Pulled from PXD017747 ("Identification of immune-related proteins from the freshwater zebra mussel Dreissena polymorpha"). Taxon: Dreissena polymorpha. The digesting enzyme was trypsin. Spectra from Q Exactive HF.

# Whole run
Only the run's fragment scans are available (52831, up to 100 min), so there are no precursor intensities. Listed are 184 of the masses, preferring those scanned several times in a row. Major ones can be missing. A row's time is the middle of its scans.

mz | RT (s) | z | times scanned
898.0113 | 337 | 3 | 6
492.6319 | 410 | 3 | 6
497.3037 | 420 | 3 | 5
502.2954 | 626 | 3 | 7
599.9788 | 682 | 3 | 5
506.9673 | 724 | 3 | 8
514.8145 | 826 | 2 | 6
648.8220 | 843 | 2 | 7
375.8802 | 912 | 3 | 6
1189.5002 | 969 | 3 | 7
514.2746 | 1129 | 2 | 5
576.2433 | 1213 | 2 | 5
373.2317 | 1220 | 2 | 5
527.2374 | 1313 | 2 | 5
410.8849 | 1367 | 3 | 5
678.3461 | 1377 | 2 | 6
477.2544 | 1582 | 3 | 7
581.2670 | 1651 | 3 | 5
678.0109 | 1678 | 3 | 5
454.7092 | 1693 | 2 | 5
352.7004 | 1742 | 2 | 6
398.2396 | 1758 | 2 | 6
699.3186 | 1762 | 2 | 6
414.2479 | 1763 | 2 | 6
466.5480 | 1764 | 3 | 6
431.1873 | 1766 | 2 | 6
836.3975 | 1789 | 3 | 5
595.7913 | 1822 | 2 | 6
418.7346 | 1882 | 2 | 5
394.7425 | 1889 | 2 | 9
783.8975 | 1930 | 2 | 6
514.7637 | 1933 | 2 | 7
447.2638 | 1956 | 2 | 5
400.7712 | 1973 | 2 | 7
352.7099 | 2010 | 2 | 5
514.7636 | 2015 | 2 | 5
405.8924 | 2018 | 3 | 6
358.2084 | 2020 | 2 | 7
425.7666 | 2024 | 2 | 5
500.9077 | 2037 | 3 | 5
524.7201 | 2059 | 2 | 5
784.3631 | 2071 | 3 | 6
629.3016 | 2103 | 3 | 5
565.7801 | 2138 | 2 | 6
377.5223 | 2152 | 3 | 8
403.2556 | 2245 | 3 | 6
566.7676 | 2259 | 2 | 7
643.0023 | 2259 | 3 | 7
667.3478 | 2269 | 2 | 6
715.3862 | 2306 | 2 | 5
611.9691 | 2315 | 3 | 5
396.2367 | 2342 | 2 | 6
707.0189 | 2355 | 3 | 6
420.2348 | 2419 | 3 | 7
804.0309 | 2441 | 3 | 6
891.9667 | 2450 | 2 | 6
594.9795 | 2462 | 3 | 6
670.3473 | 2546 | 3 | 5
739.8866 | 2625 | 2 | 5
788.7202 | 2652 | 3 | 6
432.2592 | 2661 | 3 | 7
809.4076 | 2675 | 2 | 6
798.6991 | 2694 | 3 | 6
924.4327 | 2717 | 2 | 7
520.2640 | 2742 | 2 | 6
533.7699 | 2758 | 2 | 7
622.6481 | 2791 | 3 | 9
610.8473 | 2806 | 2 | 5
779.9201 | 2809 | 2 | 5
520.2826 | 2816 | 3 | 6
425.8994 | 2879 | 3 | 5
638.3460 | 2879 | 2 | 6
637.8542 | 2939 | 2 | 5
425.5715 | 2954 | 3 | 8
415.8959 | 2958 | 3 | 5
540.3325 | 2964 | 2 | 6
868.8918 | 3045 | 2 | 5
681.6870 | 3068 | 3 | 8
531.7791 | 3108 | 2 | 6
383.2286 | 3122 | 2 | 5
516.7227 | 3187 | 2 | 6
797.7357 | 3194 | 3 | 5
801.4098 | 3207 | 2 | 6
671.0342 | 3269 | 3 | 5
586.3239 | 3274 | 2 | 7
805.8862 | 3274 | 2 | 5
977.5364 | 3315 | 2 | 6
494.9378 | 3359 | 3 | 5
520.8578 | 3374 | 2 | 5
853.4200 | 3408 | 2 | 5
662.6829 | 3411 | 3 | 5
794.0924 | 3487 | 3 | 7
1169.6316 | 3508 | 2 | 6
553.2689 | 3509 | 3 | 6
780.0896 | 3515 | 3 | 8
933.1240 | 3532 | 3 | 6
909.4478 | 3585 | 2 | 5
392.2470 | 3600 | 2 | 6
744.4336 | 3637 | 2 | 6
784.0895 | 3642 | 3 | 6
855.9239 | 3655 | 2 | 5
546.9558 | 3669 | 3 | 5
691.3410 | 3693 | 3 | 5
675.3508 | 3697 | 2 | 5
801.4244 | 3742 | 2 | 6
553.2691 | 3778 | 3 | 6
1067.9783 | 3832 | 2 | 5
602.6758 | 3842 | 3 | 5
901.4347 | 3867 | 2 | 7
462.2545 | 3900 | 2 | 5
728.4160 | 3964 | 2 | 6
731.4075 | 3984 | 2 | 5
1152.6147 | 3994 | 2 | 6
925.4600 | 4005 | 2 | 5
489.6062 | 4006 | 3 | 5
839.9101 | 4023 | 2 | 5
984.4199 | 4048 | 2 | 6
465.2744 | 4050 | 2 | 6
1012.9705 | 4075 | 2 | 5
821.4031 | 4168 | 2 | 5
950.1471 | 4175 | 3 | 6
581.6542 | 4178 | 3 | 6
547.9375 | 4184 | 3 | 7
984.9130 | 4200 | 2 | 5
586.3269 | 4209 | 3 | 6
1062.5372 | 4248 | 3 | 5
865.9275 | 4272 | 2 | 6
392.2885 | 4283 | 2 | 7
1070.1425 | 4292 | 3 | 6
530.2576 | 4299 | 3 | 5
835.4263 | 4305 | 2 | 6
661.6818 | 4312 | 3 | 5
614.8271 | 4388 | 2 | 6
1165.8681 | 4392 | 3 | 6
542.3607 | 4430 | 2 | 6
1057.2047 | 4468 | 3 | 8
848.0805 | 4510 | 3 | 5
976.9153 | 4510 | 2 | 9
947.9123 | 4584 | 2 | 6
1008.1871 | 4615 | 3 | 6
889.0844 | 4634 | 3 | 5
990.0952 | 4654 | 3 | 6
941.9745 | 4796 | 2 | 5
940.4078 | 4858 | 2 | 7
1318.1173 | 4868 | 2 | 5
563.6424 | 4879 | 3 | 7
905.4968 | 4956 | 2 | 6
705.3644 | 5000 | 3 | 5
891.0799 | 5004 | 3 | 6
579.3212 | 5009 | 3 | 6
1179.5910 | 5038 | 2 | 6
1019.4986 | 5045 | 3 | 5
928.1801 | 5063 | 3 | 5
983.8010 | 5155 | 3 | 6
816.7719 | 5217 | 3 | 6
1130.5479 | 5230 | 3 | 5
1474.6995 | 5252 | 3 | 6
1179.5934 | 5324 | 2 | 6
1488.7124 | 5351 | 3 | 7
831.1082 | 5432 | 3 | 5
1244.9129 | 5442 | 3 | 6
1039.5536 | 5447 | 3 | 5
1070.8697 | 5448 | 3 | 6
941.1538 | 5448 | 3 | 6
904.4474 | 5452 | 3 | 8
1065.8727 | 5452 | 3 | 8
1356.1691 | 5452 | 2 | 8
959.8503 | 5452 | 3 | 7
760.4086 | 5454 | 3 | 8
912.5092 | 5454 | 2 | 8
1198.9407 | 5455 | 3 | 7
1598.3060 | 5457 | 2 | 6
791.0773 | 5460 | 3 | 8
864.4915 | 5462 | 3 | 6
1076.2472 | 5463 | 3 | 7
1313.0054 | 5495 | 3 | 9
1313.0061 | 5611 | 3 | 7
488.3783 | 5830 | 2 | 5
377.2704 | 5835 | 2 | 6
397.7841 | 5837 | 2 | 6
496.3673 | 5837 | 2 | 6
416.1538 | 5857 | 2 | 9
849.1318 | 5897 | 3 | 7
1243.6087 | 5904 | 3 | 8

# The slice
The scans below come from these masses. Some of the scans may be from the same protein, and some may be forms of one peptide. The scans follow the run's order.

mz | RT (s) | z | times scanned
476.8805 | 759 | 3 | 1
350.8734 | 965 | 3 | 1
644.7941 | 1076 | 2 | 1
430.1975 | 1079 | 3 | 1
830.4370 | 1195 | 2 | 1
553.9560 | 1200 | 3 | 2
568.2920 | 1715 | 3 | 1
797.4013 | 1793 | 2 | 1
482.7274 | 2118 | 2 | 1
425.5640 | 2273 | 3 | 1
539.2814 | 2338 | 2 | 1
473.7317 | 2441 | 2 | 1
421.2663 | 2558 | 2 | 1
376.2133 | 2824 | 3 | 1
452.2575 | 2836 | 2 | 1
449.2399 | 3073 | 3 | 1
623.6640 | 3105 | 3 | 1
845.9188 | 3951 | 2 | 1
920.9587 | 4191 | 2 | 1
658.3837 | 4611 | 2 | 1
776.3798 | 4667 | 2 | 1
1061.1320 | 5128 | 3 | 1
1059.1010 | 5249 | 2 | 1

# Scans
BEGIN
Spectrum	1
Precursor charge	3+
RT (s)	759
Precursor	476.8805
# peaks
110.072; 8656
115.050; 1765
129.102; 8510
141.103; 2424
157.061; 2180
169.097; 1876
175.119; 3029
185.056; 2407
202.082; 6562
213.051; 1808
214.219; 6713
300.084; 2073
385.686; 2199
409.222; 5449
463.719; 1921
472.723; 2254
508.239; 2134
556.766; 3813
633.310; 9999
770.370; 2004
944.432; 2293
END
Best hit: SNDPASSHSHFSR [99%]
Peaks accounted for: y1 +R at 175.119; y3 +FS at 409.222; y5 +SH at 633.310; y6 +H at 770.370; y6^2 at 385.686; y8 +SS at 944.432; y8^2 at 472.723; y9^2 +A at 508.239; y10^2 +P at 556.766; b2 +SN at 202.082; y8-H2O^2 at 463.719; b2-NH3 at 185.056; b3-NH3 at 300.084; PA-CO internal at 141.103; PA internal at 169.097; imm(H) at 110.072

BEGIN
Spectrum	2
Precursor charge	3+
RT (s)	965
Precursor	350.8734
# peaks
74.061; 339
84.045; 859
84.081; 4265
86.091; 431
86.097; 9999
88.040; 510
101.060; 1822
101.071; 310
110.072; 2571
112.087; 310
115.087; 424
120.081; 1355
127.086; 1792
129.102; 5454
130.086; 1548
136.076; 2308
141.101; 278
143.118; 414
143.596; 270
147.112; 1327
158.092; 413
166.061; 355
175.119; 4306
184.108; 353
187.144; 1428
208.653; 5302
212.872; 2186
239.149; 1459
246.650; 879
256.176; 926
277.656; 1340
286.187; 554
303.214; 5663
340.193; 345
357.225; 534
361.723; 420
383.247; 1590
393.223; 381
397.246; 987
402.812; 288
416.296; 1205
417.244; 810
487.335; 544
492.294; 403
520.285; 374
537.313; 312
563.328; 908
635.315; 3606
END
Best hit: VRTYDLKR [98%]
Peaks accounted for: y1 +R at 175.119; y2 +K at 303.214; y3 +L at 416.296; y3^2 at 208.653; b2 +VR at 256.176; b3 +T at 357.225; b4 +Y at 520.285; b5 +D at 635.315; y1-NH3 at 158.092; y2-NH3 at 286.187; y2-NH3^2 at 143.596; b2-NH3 at 239.149; b2-NH3^2 at 120.081; b3-NH3 at 340.193; a4 at 492.294; imm(T) at 74.061; imm(K-NH3) at 84.081; imm(L/I) at 86.097; imm(D) at 88.040; imm(R-NH3) at 112.087; imm(Y) at 136.076

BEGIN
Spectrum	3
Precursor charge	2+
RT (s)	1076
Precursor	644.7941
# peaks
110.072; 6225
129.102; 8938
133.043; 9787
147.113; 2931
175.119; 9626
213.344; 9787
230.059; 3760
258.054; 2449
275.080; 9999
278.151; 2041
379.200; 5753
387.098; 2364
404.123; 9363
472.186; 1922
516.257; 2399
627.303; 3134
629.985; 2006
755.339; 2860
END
Best hit: C[Carbamidomethyl]NELQQHTMK [99%]
Peaks accounted for: y1 +K at 147.113; y2 +M at 278.151; y3 +T at 379.200; y4 +H at 516.257; b2 +C[Carbamidomethyl]N at 275.080; b3 +E at 404.123; y1-H2O at 129.102; y6-NH3 at 755.339; b2-NH3 at 258.054; b3-NH3 at 387.098; a1 at 133.043; imm(H) at 110.072

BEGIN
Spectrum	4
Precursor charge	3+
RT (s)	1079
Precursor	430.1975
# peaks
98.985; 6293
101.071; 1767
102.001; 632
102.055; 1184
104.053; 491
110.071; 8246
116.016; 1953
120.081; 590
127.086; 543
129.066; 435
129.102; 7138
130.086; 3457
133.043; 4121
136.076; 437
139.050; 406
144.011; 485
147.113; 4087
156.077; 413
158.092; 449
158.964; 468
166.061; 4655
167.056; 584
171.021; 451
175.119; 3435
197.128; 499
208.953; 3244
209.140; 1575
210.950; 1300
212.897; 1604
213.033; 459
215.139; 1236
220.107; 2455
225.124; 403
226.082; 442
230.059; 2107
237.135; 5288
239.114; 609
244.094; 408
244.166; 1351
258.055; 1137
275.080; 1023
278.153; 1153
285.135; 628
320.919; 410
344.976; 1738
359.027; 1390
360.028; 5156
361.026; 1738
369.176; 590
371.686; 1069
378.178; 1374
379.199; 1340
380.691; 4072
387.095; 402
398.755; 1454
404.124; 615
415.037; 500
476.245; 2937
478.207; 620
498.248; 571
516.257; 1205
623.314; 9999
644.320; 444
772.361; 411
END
The same neutral mass as scan 3, at another charge and at about the same time. Shared peaks include that scan's b2, b3, y1, y2, y3 and y4.
Best hit: C[Carbamidomethyl]NELQQHTMK [99%]
Peaks accounted for: y1 +K at 147.113; y2 +M at 278.153; y3 +T at 379.199; y4 +H at 516.257; y5 +Q at 644.320; b2 +C[Carbamidomethyl]N at 275.080; b3 +E at 404.124; y1-H2O at 129.102; y1-NH3 at 130.086; y4-H2O at 498.248; y6-NH3^2 at 378.178; b2-NH3 at 258.055; b3-NH3 at 387.095; a1 at 133.043; imm(Q) at 101.071; imm(E) at 102.055; imm(M) at 104.053; imm(H) at 110.071

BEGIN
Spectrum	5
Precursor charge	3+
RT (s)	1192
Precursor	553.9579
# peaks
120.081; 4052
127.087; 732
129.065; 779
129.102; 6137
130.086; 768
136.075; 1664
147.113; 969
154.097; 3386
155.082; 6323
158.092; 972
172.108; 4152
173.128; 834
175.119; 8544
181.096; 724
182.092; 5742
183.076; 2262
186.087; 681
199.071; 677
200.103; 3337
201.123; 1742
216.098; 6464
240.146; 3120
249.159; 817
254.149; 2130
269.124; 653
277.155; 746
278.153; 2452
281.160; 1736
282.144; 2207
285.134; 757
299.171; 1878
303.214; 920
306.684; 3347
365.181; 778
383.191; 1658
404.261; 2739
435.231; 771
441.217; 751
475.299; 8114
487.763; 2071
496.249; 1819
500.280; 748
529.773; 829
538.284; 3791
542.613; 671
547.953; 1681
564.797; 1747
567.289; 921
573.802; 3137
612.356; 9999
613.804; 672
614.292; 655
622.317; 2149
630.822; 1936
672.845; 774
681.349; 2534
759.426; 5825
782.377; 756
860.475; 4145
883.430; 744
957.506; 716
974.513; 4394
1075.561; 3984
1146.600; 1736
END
Best hit: QAVTNATNTFHATKR [99%]
Peaks accounted for: y1 +R at 175.119; y2 +K at 303.214; y3 +T at 404.261; y4 +A at 475.299; y5 +H at 612.356; y5^2 at 306.684; y6 +F at 759.426; y7 +T at 860.475; y8 +N at 974.513; y8^2 at 487.763; y9 +T at 1075.561; y9^2 at 538.284; y10 +A at 1146.600; y10^2 at 573.802; y11^2 +N at 630.822; y12^2 +T at 681.349; b2 +QA at 200.103; b3 +V at 299.171; y1-NH3 at 158.092; y9-NH3^2 at 529.773; y10-H2O^2 at 564.797; y11-NH3^2 at 622.317; b2-H2O at 182.092; b2-NH3 at 183.076; b3-H2O at 281.160; b3-NH3 at 282.144; b4-NH3 at 383.191; b5-H2O at 496.249; b6-H2O at 567.289; b8-H2O at 782.377; b9-H2O at 883.430; a2 at 172.108; p-H2O^3 at 547.953; VT-CO internal at 173.128; NA internal at 186.087; VT internal at 201.123; TN internal at 216.098; FH internal at 285.134; imm(F) at 120.081

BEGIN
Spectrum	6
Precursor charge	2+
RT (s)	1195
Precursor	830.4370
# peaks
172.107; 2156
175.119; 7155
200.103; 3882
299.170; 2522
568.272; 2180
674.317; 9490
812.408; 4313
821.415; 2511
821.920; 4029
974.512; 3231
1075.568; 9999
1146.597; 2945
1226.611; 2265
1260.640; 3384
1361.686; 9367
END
The same neutral mass as scan 5, in a different charge state and at about the same time. Recurring here: scan 5's b2, b3, y1, y8, y9 and y10.
Best hit: QAVTNATNTFHATKR [90%]
Peaks accounted for: y1 +R at 175.119; y8 at 974.512; y9 +T at 1075.568; y10 +A at 1146.597; y11 +N at 1260.640; y12 +T at 1361.686; b2 +QA at 200.103; b3 +V at 299.170; b6-NH3 at 568.272; a2 at 172.107; p-H2O^2 at 821.415; p-NH3^2 at 821.920

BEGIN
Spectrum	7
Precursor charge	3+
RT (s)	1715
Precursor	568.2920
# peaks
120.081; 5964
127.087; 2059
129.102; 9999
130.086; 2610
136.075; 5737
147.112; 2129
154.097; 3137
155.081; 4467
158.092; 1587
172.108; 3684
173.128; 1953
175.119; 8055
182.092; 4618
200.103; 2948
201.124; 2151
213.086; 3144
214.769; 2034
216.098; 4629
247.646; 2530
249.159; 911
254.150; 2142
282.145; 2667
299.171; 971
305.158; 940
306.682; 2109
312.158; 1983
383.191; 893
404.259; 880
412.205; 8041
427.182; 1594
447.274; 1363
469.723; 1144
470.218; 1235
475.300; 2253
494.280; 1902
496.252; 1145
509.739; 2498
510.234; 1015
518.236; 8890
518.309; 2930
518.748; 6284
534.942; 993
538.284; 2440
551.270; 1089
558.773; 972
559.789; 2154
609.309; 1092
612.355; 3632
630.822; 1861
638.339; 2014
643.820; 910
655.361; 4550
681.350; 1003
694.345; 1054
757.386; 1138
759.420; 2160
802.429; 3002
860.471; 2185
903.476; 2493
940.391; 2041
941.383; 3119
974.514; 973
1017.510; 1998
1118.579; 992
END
Best hit: no reliable match

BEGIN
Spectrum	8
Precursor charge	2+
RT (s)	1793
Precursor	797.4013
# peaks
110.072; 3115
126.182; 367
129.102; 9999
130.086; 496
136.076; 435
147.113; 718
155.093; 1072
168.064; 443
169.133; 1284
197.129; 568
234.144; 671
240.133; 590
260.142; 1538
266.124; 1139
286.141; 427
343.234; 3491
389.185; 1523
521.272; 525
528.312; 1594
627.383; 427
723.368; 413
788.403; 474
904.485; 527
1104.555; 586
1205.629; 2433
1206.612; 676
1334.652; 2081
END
Best hit: MKETAENYVGQPVK [99%]
Peaks accounted for: y1 +K at 147.113; y3 +PV at 343.234; y5 +GQ at 528.312; y6 +V at 627.383; y8 +NY at 904.485; y10 +AE at 1104.555; y12 +ET at 1334.652; b2 +MK at 260.142; b3 +E at 389.185; y1-H2O at 129.102; y1-NH3 at 130.086; y13-NH3^2 at 723.368; p-H2O^2 at 788.403; PV-CO internal at 169.133; PV internal at 197.129; imm(Y) at 136.076

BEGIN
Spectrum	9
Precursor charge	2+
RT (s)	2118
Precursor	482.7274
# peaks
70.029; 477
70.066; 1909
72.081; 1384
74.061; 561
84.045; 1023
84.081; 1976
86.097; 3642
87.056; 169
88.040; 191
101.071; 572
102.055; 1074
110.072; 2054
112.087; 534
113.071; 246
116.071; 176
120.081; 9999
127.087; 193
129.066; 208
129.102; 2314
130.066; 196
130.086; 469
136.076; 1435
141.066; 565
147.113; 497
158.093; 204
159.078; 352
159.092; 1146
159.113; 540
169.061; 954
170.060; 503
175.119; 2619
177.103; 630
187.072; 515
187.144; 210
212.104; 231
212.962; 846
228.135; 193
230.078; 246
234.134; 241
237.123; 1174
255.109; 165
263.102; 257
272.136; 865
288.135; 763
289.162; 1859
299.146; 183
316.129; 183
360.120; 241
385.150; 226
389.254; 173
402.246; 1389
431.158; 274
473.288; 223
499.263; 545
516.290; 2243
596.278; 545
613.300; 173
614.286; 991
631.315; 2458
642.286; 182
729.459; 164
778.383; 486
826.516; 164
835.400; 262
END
Best hit: EGFDNLNR [99%]
Peaks accounted for: y1 +R at 175.119; y2 +N at 289.162; y3 +L at 402.246; y4 +N at 516.290; y5 +D at 631.315; y6 +F at 778.383; y7 +G at 835.400; b2 +EG at 187.072; y1-NH3 at 158.093; y2-NH3 at 272.136; y4-NH3 at 499.263; y5-H2O at 613.300; y5-NH3 at 614.286; b2-H2O at 169.061; b3-H2O at 316.129; b4-H2O at 431.158; a1 at 102.055; a2 at 159.078; NL internal at 228.135; DN internal at 230.078; FD internal at 263.102; imm(E-H2O) at 84.045; imm(L/I) at 86.097; imm(N) at 87.056; imm(D) at 88.040; imm(R-NH3) at 112.087; imm(F) at 120.081

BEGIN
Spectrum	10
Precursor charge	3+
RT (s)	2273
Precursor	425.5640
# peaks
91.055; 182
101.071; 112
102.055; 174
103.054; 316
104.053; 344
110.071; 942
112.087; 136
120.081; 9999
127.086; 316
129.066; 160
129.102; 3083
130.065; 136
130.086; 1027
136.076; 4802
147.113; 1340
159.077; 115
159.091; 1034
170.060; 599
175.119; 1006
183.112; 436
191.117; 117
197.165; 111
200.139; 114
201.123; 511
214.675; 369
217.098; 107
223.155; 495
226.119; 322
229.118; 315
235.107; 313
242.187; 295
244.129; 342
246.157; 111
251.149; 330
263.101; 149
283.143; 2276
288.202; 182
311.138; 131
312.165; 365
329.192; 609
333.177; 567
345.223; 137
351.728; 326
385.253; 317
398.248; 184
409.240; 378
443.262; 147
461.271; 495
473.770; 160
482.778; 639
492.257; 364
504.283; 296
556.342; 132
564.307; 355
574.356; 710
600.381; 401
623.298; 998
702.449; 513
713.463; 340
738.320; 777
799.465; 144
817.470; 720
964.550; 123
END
Best hit: FYFDKLKGEK [99%]
Peaks accounted for: y1 +K at 147.113; y3 +GE at 333.177; y4 +K at 461.271; y5 +L at 574.356; y6 +K at 702.449; y6^2 at 351.728; y7 +D at 817.470; y7^2 at 409.240; y8 +F at 964.550; y8^2 at 482.778; y9^2 +Y at 564.307; b2 +FY at 311.138; y1-H2O at 129.102; y1-NH3 at 130.086; y4-H2O at 443.262; y5-H2O at 556.342; y7-H2O at 799.465; y8-H2O^2 at 473.770; a2 at 283.143; FD-CO internal at 235.107; KL internal at 242.187; DK internal at 244.129; FD internal at 263.101; FDKL internal at 504.283; imm(E) at 102.055; imm(F) at 120.081; imm(Y) at 136.076

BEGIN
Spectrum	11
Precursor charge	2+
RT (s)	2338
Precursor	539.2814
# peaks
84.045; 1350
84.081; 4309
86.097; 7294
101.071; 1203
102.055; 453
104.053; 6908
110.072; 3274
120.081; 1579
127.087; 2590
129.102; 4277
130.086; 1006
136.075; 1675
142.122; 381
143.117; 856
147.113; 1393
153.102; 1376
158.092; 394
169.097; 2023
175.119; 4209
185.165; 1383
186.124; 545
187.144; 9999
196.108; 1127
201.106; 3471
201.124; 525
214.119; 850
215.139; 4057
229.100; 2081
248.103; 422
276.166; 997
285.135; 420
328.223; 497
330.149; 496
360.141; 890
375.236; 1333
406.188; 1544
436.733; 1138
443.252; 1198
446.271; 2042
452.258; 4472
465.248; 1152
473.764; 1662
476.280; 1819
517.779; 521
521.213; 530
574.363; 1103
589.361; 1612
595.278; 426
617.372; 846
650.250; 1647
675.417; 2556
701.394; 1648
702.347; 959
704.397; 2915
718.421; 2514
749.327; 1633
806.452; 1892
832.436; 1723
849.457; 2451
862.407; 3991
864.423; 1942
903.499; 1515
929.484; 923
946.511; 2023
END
Best hit: MPMTK[Carbamyl]ASIR [90%]
Peaks accounted for: y1 +R at 175.119; y3 +SI at 375.236; y4 +A at 446.271; y5 +K[Carbamyl] at 617.372; y6 +T at 718.421; y7 +M at 849.457; y8 +P at 946.511; y8^2 at 473.764; b2 +MP at 229.100; b3 +M at 360.141; y1-NH3 at 158.092; y6-NH3 at 701.394; y7-NH3 at 832.436; y8-NH3 at 929.484; y8-NH3^2 at 465.248; a2 at 201.106; PMT internal at 330.149; imm(L/I) at 86.097; imm(M) at 104.053

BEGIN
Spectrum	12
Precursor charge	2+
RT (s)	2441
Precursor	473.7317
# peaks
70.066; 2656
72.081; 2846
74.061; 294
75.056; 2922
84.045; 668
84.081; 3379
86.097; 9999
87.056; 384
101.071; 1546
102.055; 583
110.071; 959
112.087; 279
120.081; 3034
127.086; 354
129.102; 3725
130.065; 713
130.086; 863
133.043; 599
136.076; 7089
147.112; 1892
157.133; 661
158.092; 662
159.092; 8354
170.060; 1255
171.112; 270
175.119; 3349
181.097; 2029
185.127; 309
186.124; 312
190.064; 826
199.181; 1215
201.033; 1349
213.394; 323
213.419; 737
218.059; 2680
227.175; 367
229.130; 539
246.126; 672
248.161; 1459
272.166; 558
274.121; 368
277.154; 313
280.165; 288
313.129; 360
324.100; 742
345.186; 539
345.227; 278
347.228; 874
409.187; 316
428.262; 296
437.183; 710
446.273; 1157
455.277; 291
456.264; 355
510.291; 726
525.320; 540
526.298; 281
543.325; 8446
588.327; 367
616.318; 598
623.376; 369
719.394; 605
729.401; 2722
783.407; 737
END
Best hit: GC[Carbamidomethyl]WPTVAR [99%]
Peaks accounted for: y1 +R at 175.119; y3 +VA at 345.227; y4 +T at 446.273; y5 +P at 543.325; y5^2 at 272.166; y6 +W at 729.401; b2 +GC[Carbamidomethyl] at 218.059; y1-NH3 at 158.092; y2-NH3 at 229.130; y4-H2O at 428.262; y5-H2O at 525.320; y5-NH3 at 526.298; a2 at 190.064; imm(P) at 70.066; imm(V) at 72.081; imm(T) at 74.061; imm(R-NH3) at 112.087; imm(C(cam)) at 133.043; imm(W) at 159.092

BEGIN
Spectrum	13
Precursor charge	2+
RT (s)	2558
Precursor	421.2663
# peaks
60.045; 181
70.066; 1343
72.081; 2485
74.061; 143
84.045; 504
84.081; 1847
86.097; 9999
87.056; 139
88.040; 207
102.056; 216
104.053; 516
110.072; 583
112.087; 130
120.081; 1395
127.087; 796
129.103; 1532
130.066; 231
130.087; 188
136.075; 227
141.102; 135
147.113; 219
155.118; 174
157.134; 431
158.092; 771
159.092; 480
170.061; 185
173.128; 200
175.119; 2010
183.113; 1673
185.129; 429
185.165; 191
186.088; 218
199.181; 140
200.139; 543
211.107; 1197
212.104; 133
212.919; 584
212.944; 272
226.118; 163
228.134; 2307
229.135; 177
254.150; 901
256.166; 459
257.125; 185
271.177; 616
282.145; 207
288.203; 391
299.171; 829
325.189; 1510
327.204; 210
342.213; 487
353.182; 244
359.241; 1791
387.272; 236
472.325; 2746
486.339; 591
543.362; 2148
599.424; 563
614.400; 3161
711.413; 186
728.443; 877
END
Best hit: LNAAIAIR [99%]
Peaks accounted for: y1 +R at 175.119; y2 +I at 288.203; y3 +A at 359.241; y4 +I at 472.325; y5 +A at 543.362; y6 +A at 614.400; y7 +N at 728.443; b2 +LN at 228.134; b3 +A at 299.171; y1-NH3 at 158.092; y3-NH3 at 342.213; y7-NH3 at 711.413; b2-NH3 at 211.107; b3-NH3 at 282.145; b4-NH3 at 353.182; a2 at 200.139; a3 at 271.177; AI-CO internal at 157.134; AI internal at 185.129; NA internal at 186.088; AAI internal at 256.166; NAA internal at 257.125; AAIA internal at 327.204; imm(L/I) at 86.097; imm(N) at 87.056; imm(R-NH3) at 112.087

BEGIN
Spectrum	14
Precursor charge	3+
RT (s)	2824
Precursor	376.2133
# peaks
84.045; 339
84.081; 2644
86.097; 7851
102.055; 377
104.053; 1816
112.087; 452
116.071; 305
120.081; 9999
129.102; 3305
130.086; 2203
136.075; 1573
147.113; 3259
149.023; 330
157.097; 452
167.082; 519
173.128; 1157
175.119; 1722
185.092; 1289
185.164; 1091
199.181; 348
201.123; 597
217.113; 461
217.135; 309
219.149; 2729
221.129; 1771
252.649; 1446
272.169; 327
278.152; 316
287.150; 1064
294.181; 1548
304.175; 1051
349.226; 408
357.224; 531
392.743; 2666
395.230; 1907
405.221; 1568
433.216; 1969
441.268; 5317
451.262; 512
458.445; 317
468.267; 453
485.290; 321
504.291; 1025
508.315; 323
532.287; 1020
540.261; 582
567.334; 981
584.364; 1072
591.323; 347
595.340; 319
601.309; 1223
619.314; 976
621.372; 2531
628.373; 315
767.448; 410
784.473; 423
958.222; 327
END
Best hit: FREVSLTFK [99%]
Peaks accounted for: y1 +K at 147.113; y2 +F at 294.181; y3 +T at 395.230; y4 +L at 508.315; y5 +S at 595.340; b2 +FR at 304.175; b3 +E at 433.216; b3^2 at 217.113; b4 +V at 532.287; b5 +S at 619.314; y1-H2O at 129.102; y1-NH3 at 130.086; b2-NH3 at 287.150; b5-H2O at 601.309; a3 at 405.221; a4 at 504.291; a5 at 591.323; SL-CO internal at 173.128; SL internal at 201.123; imm(E-H2O) at 84.045; imm(K-NH3) at 84.081; imm(L/I) at 86.097; imm(E) at 102.055; imm(R-NH3) at 112.087; imm(F) at 120.081

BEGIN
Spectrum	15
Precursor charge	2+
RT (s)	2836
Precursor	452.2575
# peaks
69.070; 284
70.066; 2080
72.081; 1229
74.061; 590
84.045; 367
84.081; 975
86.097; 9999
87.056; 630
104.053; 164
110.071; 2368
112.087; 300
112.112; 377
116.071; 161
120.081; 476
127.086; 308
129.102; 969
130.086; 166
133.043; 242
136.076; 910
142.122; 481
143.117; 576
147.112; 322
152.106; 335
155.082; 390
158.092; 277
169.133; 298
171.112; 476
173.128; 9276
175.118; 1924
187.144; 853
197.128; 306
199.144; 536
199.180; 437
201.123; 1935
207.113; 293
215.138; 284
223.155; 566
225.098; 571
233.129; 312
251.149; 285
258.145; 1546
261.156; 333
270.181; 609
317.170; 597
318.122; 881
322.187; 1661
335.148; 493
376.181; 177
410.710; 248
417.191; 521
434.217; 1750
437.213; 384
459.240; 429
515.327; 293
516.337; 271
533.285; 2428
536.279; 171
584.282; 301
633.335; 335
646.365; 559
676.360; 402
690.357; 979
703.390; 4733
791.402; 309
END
Best hit: SLGLVVC[Carbamidomethyl]R [99%]
Peaks accounted for: y1 +R at 175.118; y2 +C[Carbamidomethyl] at 335.148; y3 +V at 434.217; y4 +V at 533.285; y5 +L at 646.365; y6 +G at 703.390; b2 +SL at 201.123; b3 +G at 258.145; y1-NH3 at 158.092; y2-NH3 at 318.122; y3-NH3 at 417.191; a2 at 173.128; LG-CO internal at 143.117; LG internal at 171.112; VV internal at 199.144; GLV internal at 270.181; imm(V) at 72.081; imm(L/I) at 86.097; imm(R-NH3) at 112.087; imm(C(cam)) at 133.043

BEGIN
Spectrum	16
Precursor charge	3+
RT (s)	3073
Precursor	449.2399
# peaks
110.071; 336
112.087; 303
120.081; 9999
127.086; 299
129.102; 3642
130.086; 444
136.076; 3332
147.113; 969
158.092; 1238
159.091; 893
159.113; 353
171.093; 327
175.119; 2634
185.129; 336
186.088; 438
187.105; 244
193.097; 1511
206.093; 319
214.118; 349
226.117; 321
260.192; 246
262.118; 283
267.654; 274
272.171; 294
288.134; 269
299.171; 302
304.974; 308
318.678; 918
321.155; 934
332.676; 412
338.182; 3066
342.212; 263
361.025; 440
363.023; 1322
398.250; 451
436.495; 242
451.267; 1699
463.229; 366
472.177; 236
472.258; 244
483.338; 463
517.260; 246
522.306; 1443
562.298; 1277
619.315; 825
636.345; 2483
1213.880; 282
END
Best hit: GYKNVFNAIYR selected as M+1 [99%]
Peaks accounted for: y1 +R at 175.119; y2 +Y at 338.182; y3 +I at 451.267; y4 +A at 522.306; y5 +N at 636.345; y5^2 at 318.678; b4 at 463.229; b5 +V at 562.298; y1-NH3 at 158.092; y2-NH3 at 321.155; y5-NH3 at 619.315; a2 at 193.097; AI internal at 185.129; NA internal at 186.088; NV internal at 214.118; FN internal at 262.118; NAI internal at 299.171; KNV internal at 342.212; imm(R-NH3) at 112.087; imm(F) at 120.081; imm(Y) at 136.076

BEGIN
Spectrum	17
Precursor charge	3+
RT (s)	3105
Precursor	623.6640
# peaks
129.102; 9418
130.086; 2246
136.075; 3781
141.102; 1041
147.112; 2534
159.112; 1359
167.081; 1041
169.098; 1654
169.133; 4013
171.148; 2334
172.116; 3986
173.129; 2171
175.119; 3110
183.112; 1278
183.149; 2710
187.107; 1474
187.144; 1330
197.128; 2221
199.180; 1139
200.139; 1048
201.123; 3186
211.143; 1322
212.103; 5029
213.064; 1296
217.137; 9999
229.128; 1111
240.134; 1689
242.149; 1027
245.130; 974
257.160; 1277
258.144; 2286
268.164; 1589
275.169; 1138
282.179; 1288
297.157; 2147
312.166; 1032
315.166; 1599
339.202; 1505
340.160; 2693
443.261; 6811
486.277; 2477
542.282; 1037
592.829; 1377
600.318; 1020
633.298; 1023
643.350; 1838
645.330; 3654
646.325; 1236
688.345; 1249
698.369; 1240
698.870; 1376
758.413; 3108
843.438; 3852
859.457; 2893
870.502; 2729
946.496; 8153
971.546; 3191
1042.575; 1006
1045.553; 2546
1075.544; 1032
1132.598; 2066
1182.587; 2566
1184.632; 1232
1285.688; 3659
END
Best hit: MIPNQPIVFRDDPAQK [90%]
Peaks accounted for: y1 +K at 147.112; y2 +Q at 275.169; y4 +PA at 443.261; y9 at 1075.544; y11 +PI at 1285.688; y11^2 at 643.350; y14^3 +PNQ at 542.282; b2 +MI at 245.130; y1-H2O at 129.102; y1-NH3 at 130.086; y2-H2O at 257.160; y2-NH3 at 258.144; y12-H2O^2 at 698.369; y12-NH3^2 at 698.870; a2 at 217.137; PAQ internal at 297.157; QPI internal at 339.202; PNQ internal at 340.160

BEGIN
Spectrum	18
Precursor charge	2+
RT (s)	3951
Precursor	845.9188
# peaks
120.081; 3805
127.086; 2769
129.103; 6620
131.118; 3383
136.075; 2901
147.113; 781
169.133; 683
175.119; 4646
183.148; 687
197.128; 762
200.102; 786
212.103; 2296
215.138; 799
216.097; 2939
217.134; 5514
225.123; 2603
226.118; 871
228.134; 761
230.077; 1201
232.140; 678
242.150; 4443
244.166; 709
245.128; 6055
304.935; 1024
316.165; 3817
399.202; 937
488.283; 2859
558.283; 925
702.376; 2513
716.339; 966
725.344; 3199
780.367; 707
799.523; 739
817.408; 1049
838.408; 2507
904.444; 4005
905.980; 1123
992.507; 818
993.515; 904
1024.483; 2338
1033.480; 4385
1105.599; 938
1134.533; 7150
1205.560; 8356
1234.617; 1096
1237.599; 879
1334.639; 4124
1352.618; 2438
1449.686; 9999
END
Best hit: LQPFATESDVDEALR [99%]
Peaks accounted for: y1 +R at 175.119; y4 +EAL at 488.283; y6 +VD at 702.376; y7 +D at 817.408; y8 +S at 904.444; y9 +E at 1033.480; y10 +T at 1134.533; y11 +A at 1205.560; y12 +F at 1352.618; y13 +P at 1449.686; y13^2 at 725.344; b2 +LQ at 242.150; y12-H2O at 1334.639; y13-H2O^2 at 716.339; y14-H2O^2 at 780.367; b2-NH3 at 225.123; PF-CO internal at 217.134; QP internal at 226.118; PF internal at 245.128; PFA internal at 316.165; imm(F) at 120.081

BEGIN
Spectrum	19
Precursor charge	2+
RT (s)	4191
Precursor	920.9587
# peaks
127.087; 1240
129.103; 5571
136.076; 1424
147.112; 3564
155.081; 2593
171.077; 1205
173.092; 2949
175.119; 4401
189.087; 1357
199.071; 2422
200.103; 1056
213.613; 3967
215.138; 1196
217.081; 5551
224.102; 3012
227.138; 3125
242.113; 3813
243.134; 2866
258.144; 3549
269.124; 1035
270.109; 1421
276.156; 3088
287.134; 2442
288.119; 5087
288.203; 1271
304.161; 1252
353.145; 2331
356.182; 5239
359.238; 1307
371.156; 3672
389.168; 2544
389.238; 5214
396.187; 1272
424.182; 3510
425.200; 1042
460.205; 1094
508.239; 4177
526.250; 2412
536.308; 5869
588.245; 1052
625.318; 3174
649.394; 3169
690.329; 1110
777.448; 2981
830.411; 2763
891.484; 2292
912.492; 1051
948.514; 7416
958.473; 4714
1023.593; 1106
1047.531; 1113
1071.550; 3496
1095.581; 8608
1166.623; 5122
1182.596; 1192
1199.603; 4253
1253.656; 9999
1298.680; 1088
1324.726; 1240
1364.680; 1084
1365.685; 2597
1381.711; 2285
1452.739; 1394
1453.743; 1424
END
Best hit: ATSEAQSAFGNGALFLEK [99%]
Peaks accounted for: y1 +K at 147.112; y2 +E at 276.156; y3 +L at 389.238; y4 +F at 536.308; y5 +L at 649.394; y7 +GA at 777.448; y8 +N at 891.484; y9 +G at 948.514; y10 +F at 1095.581; y11 +A at 1166.623; y12 +S at 1253.656; y13 +Q at 1381.711; y14 +A at 1452.739; b2 +AT at 173.092; b4 +SE at 389.168; b5 +A at 460.205; y1-H2O at 129.103; y2-H2O at 258.144; y13-NH3 at 1364.680; b2-H2O at 155.081; b3-H2O at 242.113; b4-H2O at 371.156; TS-H2O internal at 171.077; TS internal at 189.087; SE-H2O internal at 199.071; AQ internal at 200.103; LE-CO internal at 215.138; SE internal at 217.081; LE internal at 243.134; AQS-H2O internal at 269.124; SEA-H2O internal at 270.109; AQS internal at 287.134; SEA internal at 288.119; y14 M+1 at 1453.743

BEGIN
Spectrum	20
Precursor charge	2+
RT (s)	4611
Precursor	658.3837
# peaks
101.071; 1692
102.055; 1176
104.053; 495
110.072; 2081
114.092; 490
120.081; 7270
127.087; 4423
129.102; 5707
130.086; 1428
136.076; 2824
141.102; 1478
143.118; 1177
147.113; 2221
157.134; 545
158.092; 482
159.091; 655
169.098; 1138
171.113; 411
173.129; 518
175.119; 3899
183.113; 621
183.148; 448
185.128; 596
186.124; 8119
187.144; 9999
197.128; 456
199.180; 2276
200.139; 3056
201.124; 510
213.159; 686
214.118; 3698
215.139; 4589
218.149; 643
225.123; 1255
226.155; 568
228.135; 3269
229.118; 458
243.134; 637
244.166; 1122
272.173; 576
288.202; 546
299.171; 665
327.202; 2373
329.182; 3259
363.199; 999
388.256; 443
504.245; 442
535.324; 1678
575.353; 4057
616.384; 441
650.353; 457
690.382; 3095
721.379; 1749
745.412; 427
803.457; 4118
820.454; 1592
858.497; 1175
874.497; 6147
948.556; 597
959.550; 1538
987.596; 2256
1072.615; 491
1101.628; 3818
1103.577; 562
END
Best hit: TLNLALDLVTSR [99%]
Peaks accounted for: y1 +R at 175.119; y3 +TS at 363.199; y5 +LV at 575.353; y6 +D at 690.382; y7 +L at 803.457; y8 +A at 874.497; y10 +NL at 1101.628; b2 +TL at 215.139; b3 +N at 329.182; y1-NH3 at 158.092; b2-H2O at 197.128; a2 at 187.144; NLA internal at 299.171

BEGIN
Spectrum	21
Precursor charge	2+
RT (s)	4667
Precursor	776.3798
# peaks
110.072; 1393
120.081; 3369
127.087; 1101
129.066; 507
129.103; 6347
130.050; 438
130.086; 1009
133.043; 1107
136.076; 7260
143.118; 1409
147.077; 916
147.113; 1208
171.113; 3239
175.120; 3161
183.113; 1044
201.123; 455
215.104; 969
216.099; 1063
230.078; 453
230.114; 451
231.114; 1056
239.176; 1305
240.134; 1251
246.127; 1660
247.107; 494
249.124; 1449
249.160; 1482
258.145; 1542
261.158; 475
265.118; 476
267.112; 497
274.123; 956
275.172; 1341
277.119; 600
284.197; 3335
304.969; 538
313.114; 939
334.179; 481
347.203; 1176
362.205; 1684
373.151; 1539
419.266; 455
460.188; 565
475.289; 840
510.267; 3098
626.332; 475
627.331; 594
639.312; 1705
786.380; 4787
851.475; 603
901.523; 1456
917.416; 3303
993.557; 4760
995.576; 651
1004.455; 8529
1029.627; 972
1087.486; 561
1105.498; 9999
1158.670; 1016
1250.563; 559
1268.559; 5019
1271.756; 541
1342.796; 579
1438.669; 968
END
Best hit: LGLYTSMFEYATR [99%]
Peaks accounted for: y1 +R at 175.120; y3 +AT at 347.203; y4 +Y at 510.267; y5 +E at 639.312; y6 +F at 786.380; y7 +M at 917.416; y8 +S at 1004.455; y9 +T at 1105.498; y10 +Y at 1268.559; y12 +GL at 1438.669; b2 +LG at 171.113; b3 +L at 284.197; y9-H2O at 1087.486; y10-H2O at 1250.563; a2 at 143.118; YT-H2O internal at 247.107; FE-CO internal at 249.124; YT internal at 265.118; FE internal at 277.119; GLY internal at 334.179; imm(F) at 120.081; imm(Y) at 136.076
Further peaks fit a co-eluting peptide: GAVDNTATQEALEKAELLLSQK [z=3] - b2 at 129.066; y1 at 147.113; y2 at 275.172; y3 at 362.205; y4 at 475.289; y9 at 1029.627; y10 at 1158.670; y11 at 1271.756; y12 at 1342.796

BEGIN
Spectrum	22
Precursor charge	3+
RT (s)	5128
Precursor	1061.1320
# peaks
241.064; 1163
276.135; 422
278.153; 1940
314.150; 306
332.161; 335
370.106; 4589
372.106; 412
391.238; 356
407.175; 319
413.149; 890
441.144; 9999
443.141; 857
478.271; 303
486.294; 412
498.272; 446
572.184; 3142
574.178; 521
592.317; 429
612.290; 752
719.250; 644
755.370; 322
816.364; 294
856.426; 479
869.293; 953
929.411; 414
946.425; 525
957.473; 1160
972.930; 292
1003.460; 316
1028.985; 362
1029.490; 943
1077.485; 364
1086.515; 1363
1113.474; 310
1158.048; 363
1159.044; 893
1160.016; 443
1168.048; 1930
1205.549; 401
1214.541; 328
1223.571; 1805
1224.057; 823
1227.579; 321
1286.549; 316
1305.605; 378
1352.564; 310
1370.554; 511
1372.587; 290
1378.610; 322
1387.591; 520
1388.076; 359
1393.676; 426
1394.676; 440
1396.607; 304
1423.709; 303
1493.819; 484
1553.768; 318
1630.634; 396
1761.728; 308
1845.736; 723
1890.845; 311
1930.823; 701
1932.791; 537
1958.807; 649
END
Best hit: no confident match

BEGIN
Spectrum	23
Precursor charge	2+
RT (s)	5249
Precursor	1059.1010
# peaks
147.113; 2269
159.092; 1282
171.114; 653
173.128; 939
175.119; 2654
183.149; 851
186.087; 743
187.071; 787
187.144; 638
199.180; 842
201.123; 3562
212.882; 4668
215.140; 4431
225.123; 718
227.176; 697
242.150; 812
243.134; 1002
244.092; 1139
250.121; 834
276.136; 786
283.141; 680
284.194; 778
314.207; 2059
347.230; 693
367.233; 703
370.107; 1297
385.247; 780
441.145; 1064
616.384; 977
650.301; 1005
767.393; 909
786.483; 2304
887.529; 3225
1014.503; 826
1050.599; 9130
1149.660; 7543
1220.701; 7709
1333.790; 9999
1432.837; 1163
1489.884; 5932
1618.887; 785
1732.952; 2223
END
Best hit: SIIANEGVLAVYTGLSAGLLR [99%]
Peaks accounted for: y1 +R at 175.119; y6 at 616.384; y8 +GL at 786.483; y9 +T at 887.529; y10 +Y at 1050.599; y11 +V at 1149.660; y12 +A at 1220.701; y13 +L at 1333.790; y14 +V at 1432.837; y15 +G at 1489.884; y16 +E at 1618.887; y17 +N at 1732.952; b2 +SI at 201.123; b3 +I at 314.207; b4 +A at 385.247; b4-H2O at 367.233; b8-NH3 at 767.393; a2 at 173.128; AV internal at 171.114; AN internal at 186.087; EG internal at 187.071; II-CO internal at 199.180; II internal at 227.176; AGL internal at 242.150; NE internal at 244.092; VLA internal at 284.194

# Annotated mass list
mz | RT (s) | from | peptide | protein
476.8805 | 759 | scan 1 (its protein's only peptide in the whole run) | SNDPASSHSHFSR | G-protein coupled receptors family 1 profile domain-containing protein (A0A9D4KP62) (rests on one peptide)
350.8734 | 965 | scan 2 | VRTYDLKR | Pyruvate carboxylase (A0A9D4LCL5)
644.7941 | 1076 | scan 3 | C[Carbamidomethyl]NELQQHTMK | Uncharacterized protein (A0A9D4EY43)
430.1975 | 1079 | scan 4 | C[Carbamidomethyl]NELQQHTMK | Uncharacterized protein (A0A9D4EY43)
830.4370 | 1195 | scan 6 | QAVTNATNTFHATKR | Uncharacterized protein (A0A9D4EY43)
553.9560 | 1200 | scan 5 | QAVTNATNTFHATKR | Uncharacterized protein (A0A9D4EY43)
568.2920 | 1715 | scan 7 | unknown | -
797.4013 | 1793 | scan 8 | MKETAENYVGQPVK | Uncharacterized protein (A0A9D4EY43)
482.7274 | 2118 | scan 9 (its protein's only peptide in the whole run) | EGFDNLNR | Secreted protein (A0A9D4F5P2) (rests on one peptide)
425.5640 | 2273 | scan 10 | FYFDKLKGEK | Uncharacterized protein (A0A9D4RMP5)
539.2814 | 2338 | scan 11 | MPMTK[Carbamyl]ASIR | Uncharacterized protein (A0A9D4RMP5)
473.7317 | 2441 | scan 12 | GC[Carbamidomethyl]WPTVAR | Mitochondrial 2-oxoglutarate/malate carrier protein (A0A9D4GS61)
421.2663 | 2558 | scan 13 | LNAAIAIR | ATP-binding cassette sub-family E member 1 (A0A9D4KFP3)
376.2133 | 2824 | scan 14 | FREVSLTFK | ATP-binding cassette sub-family E member 1 (A0A9D4KFP3)
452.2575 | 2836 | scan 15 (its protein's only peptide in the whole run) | SLGLVVC[Carbamidomethyl]R | U6 snRNA-associated Sm-like protein LSm7 (A0A9D4RH74) (rests on one peptide)
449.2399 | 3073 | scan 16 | GYKNVFNAIYR selected as M+1 | Mitochondrial 2-oxoglutarate/malate carrier protein (A0A9D4GS61)
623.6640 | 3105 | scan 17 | MIPNQPIVFRDDPAQK | Uncharacterized protein (A0A9D4RMP5)
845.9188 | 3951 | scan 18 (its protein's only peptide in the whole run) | LQPFATESDVDEALR | MCM5 C-terminal domain-containing protein (A0A9D4QVX7) (rests on one peptide)
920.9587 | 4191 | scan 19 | ATSEAQSAFGNGALFLEK | Pyruvate carboxylase (A0A9D4LCL5)
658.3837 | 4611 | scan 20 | TLNLALDLVTSR | Coatomer subunit beta (A0A9D4HM55)
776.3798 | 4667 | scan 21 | LGLYTSMFEYATR | Mitochondrial 2-oxoglutarate/malate carrier protein (A0A9D4GS61)
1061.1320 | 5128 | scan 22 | unknown | -
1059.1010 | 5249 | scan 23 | SIIANEGVLAVYTGLSAGLLR | Mitochondrial 2-oxoglutarate/malate carrier protein (A0A9D4GS61)

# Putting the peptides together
- Scans 2 and 19: 2 peptides of Pyruvate carboxylase (DPMN_097245, A0A9D4LCL5). These scans cover residues 239-256 and 602-609 of its 761 residues.
- Scans 3, 4, 5, 6 and 8: 3 peptides of Uncharacterized protein (DPMN_167084, A0A9D4EY43). These scans cover residues 110-124, 176-189 and 639-648 of its 686 residues.
- Scans 10, 11 and 17: 3 peptides of Uncharacterized protein (DPMN_035212, A0A9D4RMP5). These scans cover residues 631-646, 675-683 and 812-821 of its 986 residues.
- Scans 12, 16, 21 and 23: 4 peptides of Mitochondrial 2-oxoglutarate/malate carrier protein (DPMN_124131, A0A9D4GS61). These scans cover residues 65-85, 94-106, 154-164 and 177-184 of its 316 residues.
- Scans 13 and 14: 2 peptides of ATP-binding cassette sub-family E member 1 (DPMN_111831, A0A9D4KFP3). These scans cover residues 263-270 and 334-342 of its 620 residues.